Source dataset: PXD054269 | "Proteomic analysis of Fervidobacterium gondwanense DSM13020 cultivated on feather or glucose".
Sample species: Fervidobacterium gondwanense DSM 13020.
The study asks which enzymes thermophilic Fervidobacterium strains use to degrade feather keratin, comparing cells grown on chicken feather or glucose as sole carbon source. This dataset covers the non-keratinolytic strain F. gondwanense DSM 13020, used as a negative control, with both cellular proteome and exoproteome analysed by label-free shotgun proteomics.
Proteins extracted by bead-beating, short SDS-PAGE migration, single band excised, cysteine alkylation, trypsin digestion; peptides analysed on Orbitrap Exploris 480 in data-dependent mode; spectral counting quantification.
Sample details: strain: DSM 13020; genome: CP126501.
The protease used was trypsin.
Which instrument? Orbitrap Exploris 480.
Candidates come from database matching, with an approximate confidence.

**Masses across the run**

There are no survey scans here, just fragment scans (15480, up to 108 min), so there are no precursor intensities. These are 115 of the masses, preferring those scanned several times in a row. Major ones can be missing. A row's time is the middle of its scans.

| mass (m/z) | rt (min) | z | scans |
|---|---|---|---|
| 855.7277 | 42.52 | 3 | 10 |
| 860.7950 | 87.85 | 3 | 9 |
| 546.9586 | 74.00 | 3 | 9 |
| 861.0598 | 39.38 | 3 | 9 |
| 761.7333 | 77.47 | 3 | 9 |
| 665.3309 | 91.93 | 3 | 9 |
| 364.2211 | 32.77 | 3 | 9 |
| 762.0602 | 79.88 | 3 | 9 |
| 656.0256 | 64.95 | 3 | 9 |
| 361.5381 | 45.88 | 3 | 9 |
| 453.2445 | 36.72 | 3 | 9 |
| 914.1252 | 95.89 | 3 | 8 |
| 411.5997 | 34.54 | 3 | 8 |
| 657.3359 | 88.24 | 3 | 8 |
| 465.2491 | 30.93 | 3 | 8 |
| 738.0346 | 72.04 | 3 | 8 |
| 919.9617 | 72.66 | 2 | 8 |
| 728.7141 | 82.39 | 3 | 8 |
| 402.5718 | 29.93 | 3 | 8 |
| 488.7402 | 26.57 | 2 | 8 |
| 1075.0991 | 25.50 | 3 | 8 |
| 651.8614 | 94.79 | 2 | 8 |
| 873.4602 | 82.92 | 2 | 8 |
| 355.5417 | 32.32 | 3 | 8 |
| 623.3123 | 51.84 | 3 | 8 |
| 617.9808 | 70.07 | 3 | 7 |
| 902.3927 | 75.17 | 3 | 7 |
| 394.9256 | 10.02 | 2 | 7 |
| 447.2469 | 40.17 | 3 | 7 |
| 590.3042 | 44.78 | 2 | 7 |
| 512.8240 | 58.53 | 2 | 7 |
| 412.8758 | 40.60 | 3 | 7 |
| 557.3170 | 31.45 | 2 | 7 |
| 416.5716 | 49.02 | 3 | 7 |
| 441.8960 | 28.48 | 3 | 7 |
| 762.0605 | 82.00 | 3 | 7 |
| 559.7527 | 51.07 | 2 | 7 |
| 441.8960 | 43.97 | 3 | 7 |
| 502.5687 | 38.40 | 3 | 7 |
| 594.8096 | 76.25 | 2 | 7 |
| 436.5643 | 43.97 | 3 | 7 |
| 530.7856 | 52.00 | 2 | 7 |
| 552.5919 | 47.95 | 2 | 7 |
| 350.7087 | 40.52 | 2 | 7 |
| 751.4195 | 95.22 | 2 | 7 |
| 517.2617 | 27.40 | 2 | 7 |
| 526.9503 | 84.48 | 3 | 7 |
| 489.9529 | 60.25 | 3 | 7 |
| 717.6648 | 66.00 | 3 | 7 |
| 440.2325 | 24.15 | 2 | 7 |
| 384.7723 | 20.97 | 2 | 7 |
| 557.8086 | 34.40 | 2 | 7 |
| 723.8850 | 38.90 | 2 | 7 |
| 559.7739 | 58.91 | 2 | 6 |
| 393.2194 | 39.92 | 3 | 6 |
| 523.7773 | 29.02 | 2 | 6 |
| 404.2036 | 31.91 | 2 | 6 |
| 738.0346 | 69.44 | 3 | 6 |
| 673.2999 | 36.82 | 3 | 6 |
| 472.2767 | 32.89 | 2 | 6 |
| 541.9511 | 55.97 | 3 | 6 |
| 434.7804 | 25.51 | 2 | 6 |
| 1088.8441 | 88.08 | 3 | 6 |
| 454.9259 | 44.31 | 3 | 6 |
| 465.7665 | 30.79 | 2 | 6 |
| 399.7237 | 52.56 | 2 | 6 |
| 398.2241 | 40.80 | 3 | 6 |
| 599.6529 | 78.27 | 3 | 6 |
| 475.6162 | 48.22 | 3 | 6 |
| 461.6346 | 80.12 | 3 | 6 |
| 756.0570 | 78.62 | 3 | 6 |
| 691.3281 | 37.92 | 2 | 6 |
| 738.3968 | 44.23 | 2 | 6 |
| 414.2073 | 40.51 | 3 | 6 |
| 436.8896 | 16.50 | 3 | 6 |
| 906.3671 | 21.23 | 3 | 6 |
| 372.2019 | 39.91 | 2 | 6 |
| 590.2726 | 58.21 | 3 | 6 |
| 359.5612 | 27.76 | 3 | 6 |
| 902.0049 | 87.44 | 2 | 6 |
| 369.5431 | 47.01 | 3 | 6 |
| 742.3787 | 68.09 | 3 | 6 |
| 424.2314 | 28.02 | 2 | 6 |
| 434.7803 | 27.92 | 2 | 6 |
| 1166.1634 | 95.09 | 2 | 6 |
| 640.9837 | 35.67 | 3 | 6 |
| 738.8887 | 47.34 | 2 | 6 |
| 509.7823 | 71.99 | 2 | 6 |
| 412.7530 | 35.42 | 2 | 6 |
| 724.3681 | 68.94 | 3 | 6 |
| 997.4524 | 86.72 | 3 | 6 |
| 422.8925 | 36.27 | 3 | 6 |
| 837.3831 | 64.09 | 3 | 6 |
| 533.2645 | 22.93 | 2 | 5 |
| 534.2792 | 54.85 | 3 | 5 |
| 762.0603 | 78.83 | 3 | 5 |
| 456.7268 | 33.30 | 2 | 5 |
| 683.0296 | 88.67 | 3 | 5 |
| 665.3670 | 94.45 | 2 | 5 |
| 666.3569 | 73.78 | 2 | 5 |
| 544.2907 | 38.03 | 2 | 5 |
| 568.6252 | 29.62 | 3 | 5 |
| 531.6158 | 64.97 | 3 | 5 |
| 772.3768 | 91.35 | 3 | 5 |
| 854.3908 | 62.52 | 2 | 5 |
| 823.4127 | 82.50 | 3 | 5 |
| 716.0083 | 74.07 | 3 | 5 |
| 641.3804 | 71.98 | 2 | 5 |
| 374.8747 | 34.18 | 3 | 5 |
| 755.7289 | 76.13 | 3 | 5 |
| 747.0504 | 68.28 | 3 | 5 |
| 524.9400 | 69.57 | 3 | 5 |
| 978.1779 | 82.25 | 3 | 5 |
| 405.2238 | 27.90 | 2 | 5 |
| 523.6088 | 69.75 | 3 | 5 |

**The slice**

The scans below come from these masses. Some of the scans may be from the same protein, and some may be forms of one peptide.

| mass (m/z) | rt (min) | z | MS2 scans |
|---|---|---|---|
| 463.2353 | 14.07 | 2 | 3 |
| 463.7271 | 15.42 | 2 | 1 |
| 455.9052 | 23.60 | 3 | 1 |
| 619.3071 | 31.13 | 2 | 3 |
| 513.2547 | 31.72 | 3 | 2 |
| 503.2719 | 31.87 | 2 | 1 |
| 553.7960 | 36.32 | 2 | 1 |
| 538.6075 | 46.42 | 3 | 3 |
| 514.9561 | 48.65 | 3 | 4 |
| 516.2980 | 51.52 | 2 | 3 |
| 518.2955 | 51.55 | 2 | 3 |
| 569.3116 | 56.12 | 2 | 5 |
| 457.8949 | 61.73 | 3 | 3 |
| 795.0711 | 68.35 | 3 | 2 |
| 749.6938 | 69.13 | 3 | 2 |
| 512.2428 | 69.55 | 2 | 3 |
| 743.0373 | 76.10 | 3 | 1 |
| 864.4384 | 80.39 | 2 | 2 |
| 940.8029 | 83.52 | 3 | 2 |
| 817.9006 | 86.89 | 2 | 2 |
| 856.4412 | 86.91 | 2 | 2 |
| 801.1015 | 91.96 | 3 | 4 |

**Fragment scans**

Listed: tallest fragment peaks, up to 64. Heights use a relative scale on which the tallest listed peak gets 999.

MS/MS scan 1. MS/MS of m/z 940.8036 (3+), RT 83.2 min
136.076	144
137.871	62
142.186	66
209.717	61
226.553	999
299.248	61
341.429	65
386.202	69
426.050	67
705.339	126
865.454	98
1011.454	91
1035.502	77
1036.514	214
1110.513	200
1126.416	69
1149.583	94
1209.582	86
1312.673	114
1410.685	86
ID: AFNESHPDIVVEAVYIGNYN[Deamidated]ALQQK [outside chance, 25%]; else AFNESHPDIVVEAVYIGNYNALQ[Deamidated]QK [outside chance, 25%]; else AFNESHPDIVVEAVYIGNYNALQQ[Deamidated]K [outside chance, 20%]; else AFNESHPDIVVEAVYIGN[Deamidated]YNALQQK [outside chance, 15%]; else something unlisted [outside chance, 15%]
From: Carbohydrate ABC transporter substrate-binding protein, CUT1 family (SAMN02745226_01350, A0A1M7SYG6)
Peaks accounted for (top candidate): immonium Y (136.076); y3-NH3 (386.202); b13++ (705.339); y7 (865.454); b9 (1011.454); y9 (1036.514); b10 (1110.513); y10 (1149.583); b11 (1209.582); y11 (1312.673)

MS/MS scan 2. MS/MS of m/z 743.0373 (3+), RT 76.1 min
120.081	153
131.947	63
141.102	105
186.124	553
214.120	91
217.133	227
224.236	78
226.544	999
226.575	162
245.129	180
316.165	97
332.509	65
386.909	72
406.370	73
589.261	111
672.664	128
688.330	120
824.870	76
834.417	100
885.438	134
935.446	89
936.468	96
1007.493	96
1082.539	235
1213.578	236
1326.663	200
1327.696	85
ID: NVPFAGTDVIMFTTAKEEEK [probable, 90%]
From: Carbohydrate ABC transporter substrate-binding protein, CUT1 family (SAMN02745226_01350, A0A1M7SYG6)
Peaks accounted for: immonium F (120.081); a2 (186.124); b2 (214.120); int PFA (316.165); int PFAGTD (589.261); y7 (834.417); y16++ (885.438); y18++ (1007.493); y9 (1082.539); y10 (1213.578); y11 (1326.663)

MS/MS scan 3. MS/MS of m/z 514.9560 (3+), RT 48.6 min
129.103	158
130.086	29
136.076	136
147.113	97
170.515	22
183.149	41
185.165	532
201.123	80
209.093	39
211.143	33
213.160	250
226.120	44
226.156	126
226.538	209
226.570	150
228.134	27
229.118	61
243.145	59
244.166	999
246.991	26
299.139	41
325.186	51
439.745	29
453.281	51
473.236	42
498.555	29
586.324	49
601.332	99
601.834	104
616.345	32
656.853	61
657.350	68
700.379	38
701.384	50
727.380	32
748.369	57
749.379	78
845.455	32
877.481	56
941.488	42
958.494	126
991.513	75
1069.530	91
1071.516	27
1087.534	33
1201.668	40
ID: IVEPLNKYINDPK [secure, 99%]
From: Carbohydrate ABC transporter substrate-binding protein, CUT1 family (SAMN02745226_01350, A0A1M7SYG6)
Peaks accounted for: y1-H2O (129.103); y1-NH3 (130.086); immonium Y (136.076); y1 (147.113); int PL-CO (183.149); a2 (185.165); int VE-CO (201.123); int PL (211.143); b2 (213.160); y2-H2O (226.156); int LN (228.134); int VE (229.118); int NK (243.145); y2 (244.166); int PLN (325.186); int PLNK (453.281); y4 (473.236); y5 (586.324); y10++ (601.332); y10++ 13C (601.834); int PLNKY (616.345); y11-H2O++ (656.853); y11-NH3++ (657.350); y6 (749.379); y7 (877.481); y8 (991.513); y10 (1201.668)

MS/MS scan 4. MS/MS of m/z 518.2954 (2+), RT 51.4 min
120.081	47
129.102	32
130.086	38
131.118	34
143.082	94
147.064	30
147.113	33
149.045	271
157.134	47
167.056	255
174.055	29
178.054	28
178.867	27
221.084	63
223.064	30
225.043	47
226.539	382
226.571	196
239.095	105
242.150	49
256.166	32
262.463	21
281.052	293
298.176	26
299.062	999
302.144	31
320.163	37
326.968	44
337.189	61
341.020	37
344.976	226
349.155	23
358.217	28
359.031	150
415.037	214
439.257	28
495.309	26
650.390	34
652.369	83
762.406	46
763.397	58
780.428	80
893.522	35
ID: AALQTTIW[Trp->Kynurenin]K [uncertain, 40%]; else something unlisted [uncertain, 60%]
From: Carbohydrate ABC transporter substrate-binding protein, CUT1 family (SAMN02745226_01350, A0A1M7SYG6), if the peptide is right
Peaks accounted for: y1-H2O (129.102); y1-NH3 (130.086); b2 (143.082); y1 (147.113); b3 (256.166); y2-NH3 (320.163); y2 (337.189); y5 (652.369); y6-H2O (762.406); y6-NH3 (763.397); y6 (780.428); y7 (893.522)

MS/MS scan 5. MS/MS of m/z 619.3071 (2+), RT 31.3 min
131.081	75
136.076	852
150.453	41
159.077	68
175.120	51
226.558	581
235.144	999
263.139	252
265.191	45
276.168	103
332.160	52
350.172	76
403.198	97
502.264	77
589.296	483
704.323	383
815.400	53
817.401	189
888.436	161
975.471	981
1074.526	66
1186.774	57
ID: YVSAIDSPETR [secure, 99%]
From: Carbohydrate ABC transporter substrate-binding protein, CUT1 family (SAMN02745226_01350, A0A1M7SYG6)
Peaks accounted for: int SA-CO (131.081); immonium Y (136.076); int SA (159.077); y1 (175.120); a2 (235.144); b2 (263.139); y2 (276.168); b3-H2O (332.160); b3 (350.172); b4-H2O (403.198); y4 (502.264); y5 (589.296); y6 (704.323); b8-H2O (815.400); y7 (817.401); y8 (888.436); y9 (975.471); y10 (1074.526)

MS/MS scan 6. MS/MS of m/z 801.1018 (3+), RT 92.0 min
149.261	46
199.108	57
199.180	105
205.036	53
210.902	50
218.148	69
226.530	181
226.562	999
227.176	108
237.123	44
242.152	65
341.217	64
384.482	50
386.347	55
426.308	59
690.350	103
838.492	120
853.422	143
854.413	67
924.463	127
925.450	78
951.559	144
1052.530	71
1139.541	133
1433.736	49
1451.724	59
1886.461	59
ID: LLAGVQAGQLPTISQAYANWTAK [probable, 90%]
From: Carbohydrate ABC transporter substrate-binding protein, CUT1 family (SAMN02745226_01350, A0A1M7SYG6)
Peaks accounted for: a2 (199.180); y2 (218.148); b2 (227.176); int LAG (242.152); int LAGV (341.217); y6 (690.350); b9 (838.492); y7 (853.422); y8 (924.463); b10 (951.559); y9 (1052.530); y10 (1139.541)

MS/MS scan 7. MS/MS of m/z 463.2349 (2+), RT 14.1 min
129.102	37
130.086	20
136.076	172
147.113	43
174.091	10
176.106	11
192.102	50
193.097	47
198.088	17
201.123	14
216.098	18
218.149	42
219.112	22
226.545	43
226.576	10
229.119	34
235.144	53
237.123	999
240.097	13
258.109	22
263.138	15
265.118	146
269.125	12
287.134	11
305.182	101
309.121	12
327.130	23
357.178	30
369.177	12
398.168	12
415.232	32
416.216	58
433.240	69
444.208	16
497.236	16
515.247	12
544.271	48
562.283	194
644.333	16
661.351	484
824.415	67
ID: TYVEQSAK [secure, 99%]
From: Carbohydrate ABC transporter substrate-binding protein, CUT1 family (SAMN02745226_01350, A0A1M7SYG6)
Peaks accounted for: y1-H2O (129.102); y1-NH3 (130.086); immonium Y (136.076); y1 (147.113); int QS-H2O (198.088); y2-NH3 (201.123); int QS (216.098); y2 (218.149); int VE (229.119); int YV-CO (235.144); a2 (237.123); int EQ-H2O (240.097); int EQ (258.109); int YV (263.138); b2 (265.118); int QSA-H2O (269.125); int QSA (287.134); y3 (305.182); int VEQ (357.178); y4-H2O (415.232); y4-NH3 (416.216); y4 (433.240); int VEQS (444.208); y5-H2O (544.271); y5 (562.283); y6 (661.351); y7 (824.415)

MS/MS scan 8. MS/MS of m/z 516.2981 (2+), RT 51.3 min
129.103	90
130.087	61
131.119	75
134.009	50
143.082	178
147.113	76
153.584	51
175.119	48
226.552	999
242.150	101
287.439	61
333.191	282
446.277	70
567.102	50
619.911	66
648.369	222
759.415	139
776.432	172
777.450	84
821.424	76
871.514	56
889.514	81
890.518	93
ID: AALQTTIWK [secure, 99%]
From: Carbohydrate ABC transporter substrate-binding protein, CUT1 family (SAMN02745226_01350, A0A1M7SYG6)
Peaks accounted for: y1-H2O (129.103); y1-NH3 (130.087); b2 (143.082); y1 (147.113); int LQ (242.150); y2 (333.191); y3 (446.277); y5 (648.369); y6 (776.432); y7 (889.514)

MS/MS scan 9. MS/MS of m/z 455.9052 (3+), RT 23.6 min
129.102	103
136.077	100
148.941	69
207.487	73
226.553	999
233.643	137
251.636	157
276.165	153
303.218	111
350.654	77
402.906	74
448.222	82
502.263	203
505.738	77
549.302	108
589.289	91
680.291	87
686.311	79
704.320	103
Against scan 5, this peptide measures about 128.09 Da heavier. Recurring here: that scan's y2, y4, y5 and y6.
ID: KYVSAIDSPETR [probable, 90%]
From: Carbohydrate ABC transporter substrate-binding protein, CUT1 family (SAMN02745226_01350, A0A1M7SYG6)
Peaks accounted for: immonium Y (136.077); y4++ (251.636); y2 (276.165); y4 (502.263); b5 (549.302); y5 (589.289); y6-H2O (686.311); y6 (704.320)

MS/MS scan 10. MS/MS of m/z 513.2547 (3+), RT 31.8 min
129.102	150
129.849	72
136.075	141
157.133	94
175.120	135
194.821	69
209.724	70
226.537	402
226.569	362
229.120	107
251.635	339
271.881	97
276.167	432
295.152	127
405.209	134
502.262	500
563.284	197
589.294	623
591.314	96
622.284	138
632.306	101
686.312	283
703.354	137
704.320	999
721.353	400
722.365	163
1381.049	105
Against scan 9, the neutral mass is about 172.05 Da heavier. Shared peaks include that scan's y2, y4, y4++, y5 and y6. Moved by the same mass: scan 9's b5 to 721.353 (b7 here).
ID: DGKYVSAIDSPETR [secure, 99%]
From: Carbohydrate ABC transporter substrate-binding protein, CUT1 family (SAMN02745226_01350, A0A1M7SYG6)
Peaks accounted for: immonium Y (136.075); y1 (175.120); int ID (229.120); y4++ (251.635); y2 (276.167); y5++ (295.152); y3 (405.209); y4 (502.262); b5 (563.284); y5 (589.294); b6-H2O (632.306); y6-H2O (686.312); y6 (704.320); b7 (721.353)

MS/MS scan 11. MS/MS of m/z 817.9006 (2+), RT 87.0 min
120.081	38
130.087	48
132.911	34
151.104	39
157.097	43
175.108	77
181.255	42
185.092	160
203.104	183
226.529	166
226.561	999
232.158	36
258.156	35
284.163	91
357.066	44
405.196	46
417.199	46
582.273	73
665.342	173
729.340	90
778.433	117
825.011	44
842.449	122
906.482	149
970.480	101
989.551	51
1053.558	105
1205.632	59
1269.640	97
ID: TTVDTFQIFLM[Oxidation]M[Oxidation]R [probable, 90%]
From: Carbohydrate ABC transporter substrate-binding protein, CUT1 family (SAMN02745226_01350, A0A1M7SYG6)
Peaks accounted for: immonium F (120.081); a2 (175.108); b2-H2O (185.092); b2 (203.104); y2-CH4SO (258.156); b3-H2O (284.163); b4 (417.199); y4 (582.273); y5-CH4SO (665.342); y5 (729.340); y6-CH4SO (778.433); y7-CH4SO (906.482); y7 (970.480); y8-CH4SO (1053.558)

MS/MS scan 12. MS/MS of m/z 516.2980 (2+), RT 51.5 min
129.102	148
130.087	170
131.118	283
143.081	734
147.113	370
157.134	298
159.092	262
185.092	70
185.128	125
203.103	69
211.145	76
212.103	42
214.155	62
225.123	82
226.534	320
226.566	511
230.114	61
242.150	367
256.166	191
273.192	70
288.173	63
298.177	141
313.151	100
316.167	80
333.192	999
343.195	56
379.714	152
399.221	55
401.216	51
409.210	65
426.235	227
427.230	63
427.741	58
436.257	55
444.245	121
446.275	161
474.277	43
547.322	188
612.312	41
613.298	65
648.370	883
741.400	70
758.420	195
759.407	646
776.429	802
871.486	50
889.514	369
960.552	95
Same precursor as scan 8 and at about the same time. Shared peaks include scan 8's b2, y1, y2, y3, y5, y6 and y7.
ID: AALQTTIWK [secure, 99%]
From: Carbohydrate ABC transporter substrate-binding protein, CUT1 family (SAMN02745226_01350, A0A1M7SYG6)
Peaks accounted for: y1-H2O (129.102); y1-NH3 (130.087); b2 (143.081); y1 (147.113); int AL-CO (157.134); immonium W (159.092); int TT-H2O (185.092); int AL (185.128); int TT (203.103); int QT-H2O (212.103); int LQ-CO (214.155); int QT (230.114); int LQ (242.150); b3 (256.166); y2-NH3 (316.167); y2 (333.192); int LQT (343.195); y6-H2O++ (379.714); int TIW (401.216); y7-H2O++ (436.257); int LQTT (444.245); y3 (446.275); y4 (547.322); y5 (648.370); y6-H2O (758.420); y6-NH3 (759.407); y6 (776.429); y7 (889.514); y8 (960.552)

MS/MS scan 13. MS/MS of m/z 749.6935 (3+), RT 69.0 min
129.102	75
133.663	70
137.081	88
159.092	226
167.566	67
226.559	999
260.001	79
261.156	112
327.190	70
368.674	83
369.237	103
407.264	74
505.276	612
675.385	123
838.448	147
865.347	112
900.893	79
ID: AFRDNC[Carbamidomethyl]TWGTTVYAVPFNK [probable, 90%]
From: Carbohydrate ABC transporter substrate-binding protein, CUT1 family (SAMN02745226_01350, A0A1M7SYG6)
Peaks accounted for: y1-H2O (129.102); immonium W (159.092); y2 (261.156); y4 (505.276); y6 (675.385); y7 (838.448)

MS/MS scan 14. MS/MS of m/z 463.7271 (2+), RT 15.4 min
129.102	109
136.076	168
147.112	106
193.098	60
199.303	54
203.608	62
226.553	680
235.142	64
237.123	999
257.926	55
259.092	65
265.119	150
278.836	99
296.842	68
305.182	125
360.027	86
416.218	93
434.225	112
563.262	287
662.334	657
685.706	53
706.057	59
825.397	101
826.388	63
Compared with scan 7, this peptide measures about 0.98 Da heavier. Shared peaks include scan 7's b2, y1 and y3. Moved by the same mass: scan 7's y4 to 434.225, y5 to 563.262, y6 to 662.334, y7 to 825.397.
ID: TYVEQ[Deamidated]SAK [secure, 99%]
From: Carbohydrate ABC transporter substrate-binding protein, CUT1 family (SAMN02745226_01350, A0A1M7SYG6)
Peaks accounted for: y1-H2O (129.102); immonium Y (136.076); y1 (147.112); a2 (237.123); int EQ[Deamidated] (259.092); b2 (265.119); y3 (305.182); y4-H2O (416.218); y4 (434.225); y5 (563.262); y6 (662.334); y7 (825.397)

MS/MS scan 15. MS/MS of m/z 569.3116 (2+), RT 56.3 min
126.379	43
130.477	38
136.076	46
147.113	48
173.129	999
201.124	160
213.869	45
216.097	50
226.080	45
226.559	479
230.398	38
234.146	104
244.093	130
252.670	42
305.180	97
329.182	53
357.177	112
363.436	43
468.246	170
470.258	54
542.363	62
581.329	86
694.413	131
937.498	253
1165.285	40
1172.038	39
ID: SINELLYASK [secure, 99%]
From: Carbohydrate ABC transporter substrate-binding protein, CUT1 family (SAMN02745226_01350, A0A1M7SYG6)
Peaks accounted for: immonium Y (136.076); y1 (147.113); a2 (173.129); b2 (201.124); int NE-CO (216.097); int NE-H2O (226.080); y2 (234.146); int NE (244.093); y3 (305.180); int INE (357.177); y4 (468.246); int INEL (470.258); y5 (581.329); y6 (694.413); y8 (937.498)

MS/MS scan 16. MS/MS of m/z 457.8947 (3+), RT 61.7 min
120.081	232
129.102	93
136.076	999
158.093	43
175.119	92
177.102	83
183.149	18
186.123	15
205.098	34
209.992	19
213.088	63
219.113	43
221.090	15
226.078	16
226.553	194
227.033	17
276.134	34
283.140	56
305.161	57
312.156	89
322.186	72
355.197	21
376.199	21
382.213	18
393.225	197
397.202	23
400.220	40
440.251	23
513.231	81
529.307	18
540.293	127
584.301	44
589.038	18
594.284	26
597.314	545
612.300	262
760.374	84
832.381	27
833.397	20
ID: DGKPDVYGFAFR [secure, 99%]
From: Carbohydrate ABC transporter substrate-binding protein, CUT1 family (SAMN02745226_01350, A0A1M7SYG6)
Peaks accounted for: immonium F (120.081); immonium Y (136.076); y1-NH3 (158.093); y1 (175.119); int GF-CO (177.102); int GK (186.123); int GF (205.098); int PD (213.088); int FA (219.113); int YG (221.090); int GFA (276.134); b3-H2O (283.140); y2-NH3 (305.161); int PDV (312.156); y2 (322.186); y3-NH3 (376.199); y3 (393.225); int KPDV (440.251); b5 (513.231); y4 (540.293); a6 (584.301); b6-H2O (594.284); y5 (597.314); b6 (612.300); y6 (760.374); b8 (832.381)

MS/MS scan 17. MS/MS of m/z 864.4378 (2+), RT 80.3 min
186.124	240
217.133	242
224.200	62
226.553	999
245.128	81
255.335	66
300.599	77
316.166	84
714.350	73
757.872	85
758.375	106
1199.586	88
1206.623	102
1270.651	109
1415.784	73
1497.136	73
ID: NVPFAGTDVIM[Oxidation]FTTAK [probable, 90%]
From: Carbohydrate ABC transporter substrate-binding protein, CUT1 family (SAMN02745226_01350, A0A1M7SYG6)
Peaks accounted for: a2 (186.124); int PFA (316.166); y6 (714.350); y14++ (757.872); y14++ 13C (758.375); y11 (1199.586); y12 (1270.651)

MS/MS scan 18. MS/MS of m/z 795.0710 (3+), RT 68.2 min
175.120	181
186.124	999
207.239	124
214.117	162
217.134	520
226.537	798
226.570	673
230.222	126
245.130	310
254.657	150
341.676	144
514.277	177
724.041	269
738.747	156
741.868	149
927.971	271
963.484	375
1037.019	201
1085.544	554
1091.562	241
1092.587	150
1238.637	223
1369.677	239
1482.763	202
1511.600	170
Against scan 2, this peptide measures about 156.10 Da heavier. The peaks in common include that scan's b2. Moved by the same mass, divided by the ion's charge: scan 2's y9 to 1238.637 (y10 here), y10 to 1369.677 (y11 here), y11 to 1482.763 (y12 here), y16++ to 963.484 (y17++ here), y18++ to 1085.544 (y19++ here).
ID: NVPFAGTDVIMFTTAKEEEKR [probable, 90%]
From: Carbohydrate ABC transporter substrate-binding protein, CUT1 family (SAMN02745226_01350, A0A1M7SYG6)
Peaks accounted for: y1 (175.120); a2 (186.124); b2 (214.117); int PF-CO (217.134); int PF (245.130); y16++ (927.971); y17++ (963.484); y18++ (1037.019); y19++ (1085.544); y9 (1091.562); y10 (1238.637); y11 (1369.677); y12 (1482.763)

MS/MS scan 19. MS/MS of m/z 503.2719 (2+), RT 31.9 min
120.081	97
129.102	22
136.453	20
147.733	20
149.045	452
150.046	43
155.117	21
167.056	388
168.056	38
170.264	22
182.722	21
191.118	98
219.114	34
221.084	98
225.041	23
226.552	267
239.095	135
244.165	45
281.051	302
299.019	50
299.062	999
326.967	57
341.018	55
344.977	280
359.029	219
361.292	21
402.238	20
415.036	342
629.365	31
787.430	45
ID: AFSAAGVSAPK [favoured, 70%]; else something unlisted [outside chance, 30%]
From: Carbohydrate ABC transporter substrate-binding protein, CUT1 family (SAMN02745226_01350, A0A1M7SYG6), if the peptide is right
Peaks accounted for: immonium F (120.081); y1-H2O (129.102); a2 (191.118); b2 (219.114); y2 (244.165); y4 (402.238); y7 (629.365); y9 (787.430)

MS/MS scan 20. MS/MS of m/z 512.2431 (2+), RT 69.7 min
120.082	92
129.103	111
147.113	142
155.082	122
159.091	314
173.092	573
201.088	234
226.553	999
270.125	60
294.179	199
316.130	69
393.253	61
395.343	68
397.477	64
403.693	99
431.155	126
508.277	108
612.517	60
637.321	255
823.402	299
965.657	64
ID: AEWEDVFK [secure, 99%]
From: Carbohydrate ABC transporter substrate-binding protein, CUT1 family (SAMN02745226_01350, A0A1M7SYG6)
Peaks accounted for: immonium F (120.082); y1-H2O (129.103); y1 (147.113); immonium W (159.091); a2 (173.092); b2 (201.088); y2 (294.179); int EW (316.130); y3 (393.253); y6-NH3++ (403.693); int WED (431.155); y4 (508.277); y5 (637.321); y6 (823.402)

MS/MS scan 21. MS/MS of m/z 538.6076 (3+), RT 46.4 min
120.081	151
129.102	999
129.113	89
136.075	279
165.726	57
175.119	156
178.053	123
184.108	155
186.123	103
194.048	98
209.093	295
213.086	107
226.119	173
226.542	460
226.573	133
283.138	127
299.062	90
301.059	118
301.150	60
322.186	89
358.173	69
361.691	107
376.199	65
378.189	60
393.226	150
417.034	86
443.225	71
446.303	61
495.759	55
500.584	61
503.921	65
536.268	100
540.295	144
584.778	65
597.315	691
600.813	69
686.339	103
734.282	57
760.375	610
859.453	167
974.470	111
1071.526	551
Compared with scan 16, the neutral mass is about 242.14 Da heavier. The peaks in common include that scan's y1, y2, y3, y4, y5 and y6.
ID: NKDGKPDVYGFAFR [secure, 99%]
From: Carbohydrate ABC transporter substrate-binding protein, CUT1 family (SAMN02745226_01350, A0A1M7SYG6)
Peaks accounted for: immonium F (120.081); immonium R (129.113); immonium Y (136.075); y1 (175.119); int GK (186.123); int PD (213.086); b2-NH3 (226.119); int KDG (301.150); y2 (322.186); b3 (358.173); y3-NH3 (376.199); b7++ (378.189); y3 (393.226); y9++ (536.268); y4 (540.295); y5 (597.315); y12++ (686.339); y6 (760.375); y7 (859.453); y8 (974.470); y9 (1071.526)

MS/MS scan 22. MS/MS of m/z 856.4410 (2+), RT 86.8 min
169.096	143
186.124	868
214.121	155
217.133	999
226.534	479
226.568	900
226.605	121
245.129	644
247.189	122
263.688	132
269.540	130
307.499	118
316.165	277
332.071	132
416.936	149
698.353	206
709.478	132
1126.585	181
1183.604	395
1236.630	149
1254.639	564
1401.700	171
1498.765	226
Compared with scan 17, the neutral mass is about 15.99 Da lighter. Shifted by that mass: scan 17's y6 to 698.353, y11 to 1183.604, y12 to 1254.639.
ID: NVPFAGTDVIMFTTAK [probable, 90%]
From: Carbohydrate ABC transporter substrate-binding protein, CUT1 family (SAMN02745226_01350, A0A1M7SYG6)
Peaks accounted for: a2 (186.124); b2 (214.121); int PFA (316.165); y6 (698.353); y10 (1126.585); y11 (1183.604); y12-H2O (1236.630); y12 (1254.639); y13 (1401.700); y14 (1498.765)

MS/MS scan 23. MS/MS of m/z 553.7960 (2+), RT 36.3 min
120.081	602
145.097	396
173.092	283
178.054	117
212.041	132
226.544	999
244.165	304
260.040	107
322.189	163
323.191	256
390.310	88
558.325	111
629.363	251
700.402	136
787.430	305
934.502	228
ID: TAFSAAGVSAPK [secure, 99%]
From: Carbohydrate ABC transporter substrate-binding protein, CUT1 family (SAMN02745226_01350, A0A1M7SYG6)
Peaks accounted for: immonium F (120.081); a2 (145.097); b2 (173.092); y2 (244.165); y6 (558.325); y7 (629.363); y8 (700.402); y9 (787.430); y10 (934.502)

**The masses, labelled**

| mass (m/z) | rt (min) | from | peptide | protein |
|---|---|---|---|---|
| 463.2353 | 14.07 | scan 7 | TYVEQSAK | Carbohydrate ABC transporter substrate-binding protein, CUT1 family (A0A1M7SYG6) |
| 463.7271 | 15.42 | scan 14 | TYVEQ[Deamidated]SAK | Carbohydrate ABC transporter substrate-binding protein, CUT1 family (A0A1M7SYG6) |
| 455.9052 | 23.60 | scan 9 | KYVSAIDSPETR | Carbohydrate ABC transporter substrate-binding protein, CUT1 family (A0A1M7SYG6) |
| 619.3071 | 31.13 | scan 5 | YVSAIDSPETR | Carbohydrate ABC transporter substrate-binding protein, CUT1 family (A0A1M7SYG6) |
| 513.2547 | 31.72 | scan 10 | DGKYVSAIDSPETR | Carbohydrate ABC transporter substrate-binding protein, CUT1 family (A0A1M7SYG6) |
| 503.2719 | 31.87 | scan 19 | AFSAAGVSAPK (uncertain) | Carbohydrate ABC transporter substrate-binding protein, CUT1 family (A0A1M7SYG6), if the peptide is right |
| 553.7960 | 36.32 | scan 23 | TAFSAAGVSAPK | Carbohydrate ABC transporter substrate-binding protein, CUT1 family (A0A1M7SYG6) |
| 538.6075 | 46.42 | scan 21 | NKDGKPDVYGFAFR | Carbohydrate ABC transporter substrate-binding protein, CUT1 family (A0A1M7SYG6) |
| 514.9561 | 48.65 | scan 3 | IVEPLNKYINDPK | Carbohydrate ABC transporter substrate-binding protein, CUT1 family (A0A1M7SYG6) |
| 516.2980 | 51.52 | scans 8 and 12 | AALQTTIWK | Carbohydrate ABC transporter substrate-binding protein, CUT1 family (A0A1M7SYG6) |
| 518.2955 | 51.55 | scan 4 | AALQTTIW[Trp->Kynurenin]K (only a guess) | Carbohydrate ABC transporter substrate-binding protein, CUT1 family (A0A1M7SYG6), if the peptide is right |
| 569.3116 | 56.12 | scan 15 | SINELLYASK | Carbohydrate ABC transporter substrate-binding protein, CUT1 family (A0A1M7SYG6) |
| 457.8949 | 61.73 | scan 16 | DGKPDVYGFAFR | Carbohydrate ABC transporter substrate-binding protein, CUT1 family (A0A1M7SYG6) |
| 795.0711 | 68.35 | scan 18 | NVPFAGTDVIMFTTAKEEEKR | Carbohydrate ABC transporter substrate-binding protein, CUT1 family (A0A1M7SYG6) |
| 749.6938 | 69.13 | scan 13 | AFRDNC[Carbamidomethyl]TWGTTVYAVPFNK | Carbohydrate ABC transporter substrate-binding protein, CUT1 family (A0A1M7SYG6) |
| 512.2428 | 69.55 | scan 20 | AEWEDVFK | Carbohydrate ABC transporter substrate-binding protein, CUT1 family (A0A1M7SYG6) |
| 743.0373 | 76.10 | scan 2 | NVPFAGTDVIMFTTAKEEEK | Carbohydrate ABC transporter substrate-binding protein, CUT1 family (A0A1M7SYG6) |
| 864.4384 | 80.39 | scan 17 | NVPFAGTDVIM[Oxidation]FTTAK | Carbohydrate ABC transporter substrate-binding protein, CUT1 family (A0A1M7SYG6) |
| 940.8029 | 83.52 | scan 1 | AFNESHPDIVVEAVYIGNYN[Deamidated]ALQQK (site uncertain) | Carbohydrate ABC transporter substrate-binding protein, CUT1 family (A0A1M7SYG6) |
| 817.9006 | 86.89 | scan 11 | TTVDTFQIFLM[Oxidation]M[Oxidation]R | Carbohydrate ABC transporter substrate-binding protein, CUT1 family (A0A1M7SYG6) |
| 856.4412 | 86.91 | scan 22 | NVPFAGTDVIMFTTAK | Carbohydrate ABC transporter substrate-binding protein, CUT1 family (A0A1M7SYG6) |
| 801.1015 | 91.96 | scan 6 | LLAGVQAGQLPTISQAYANWTAK | Carbohydrate ABC transporter substrate-binding protein, CUT1 family (A0A1M7SYG6) |

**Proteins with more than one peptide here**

- Scans 1, 2, 3, 5, 6, 7, 8, 9, 10, 11, 12, 13, 14, 15, 16, 17, 18, 20, 21, 22 and 23: 18 peptides of Carbohydrate ABC transporter substrate-binding protein, CUT1 family (SAMN02745226_01350, A0A1M7SYG6). These scans cover residues 42-89, 95-107, 113-139, 149-170, 177-203, 213-226, 268-275, 292-312 and 342-350 of its 419 residues. Scans 4 and 19 may belong here too.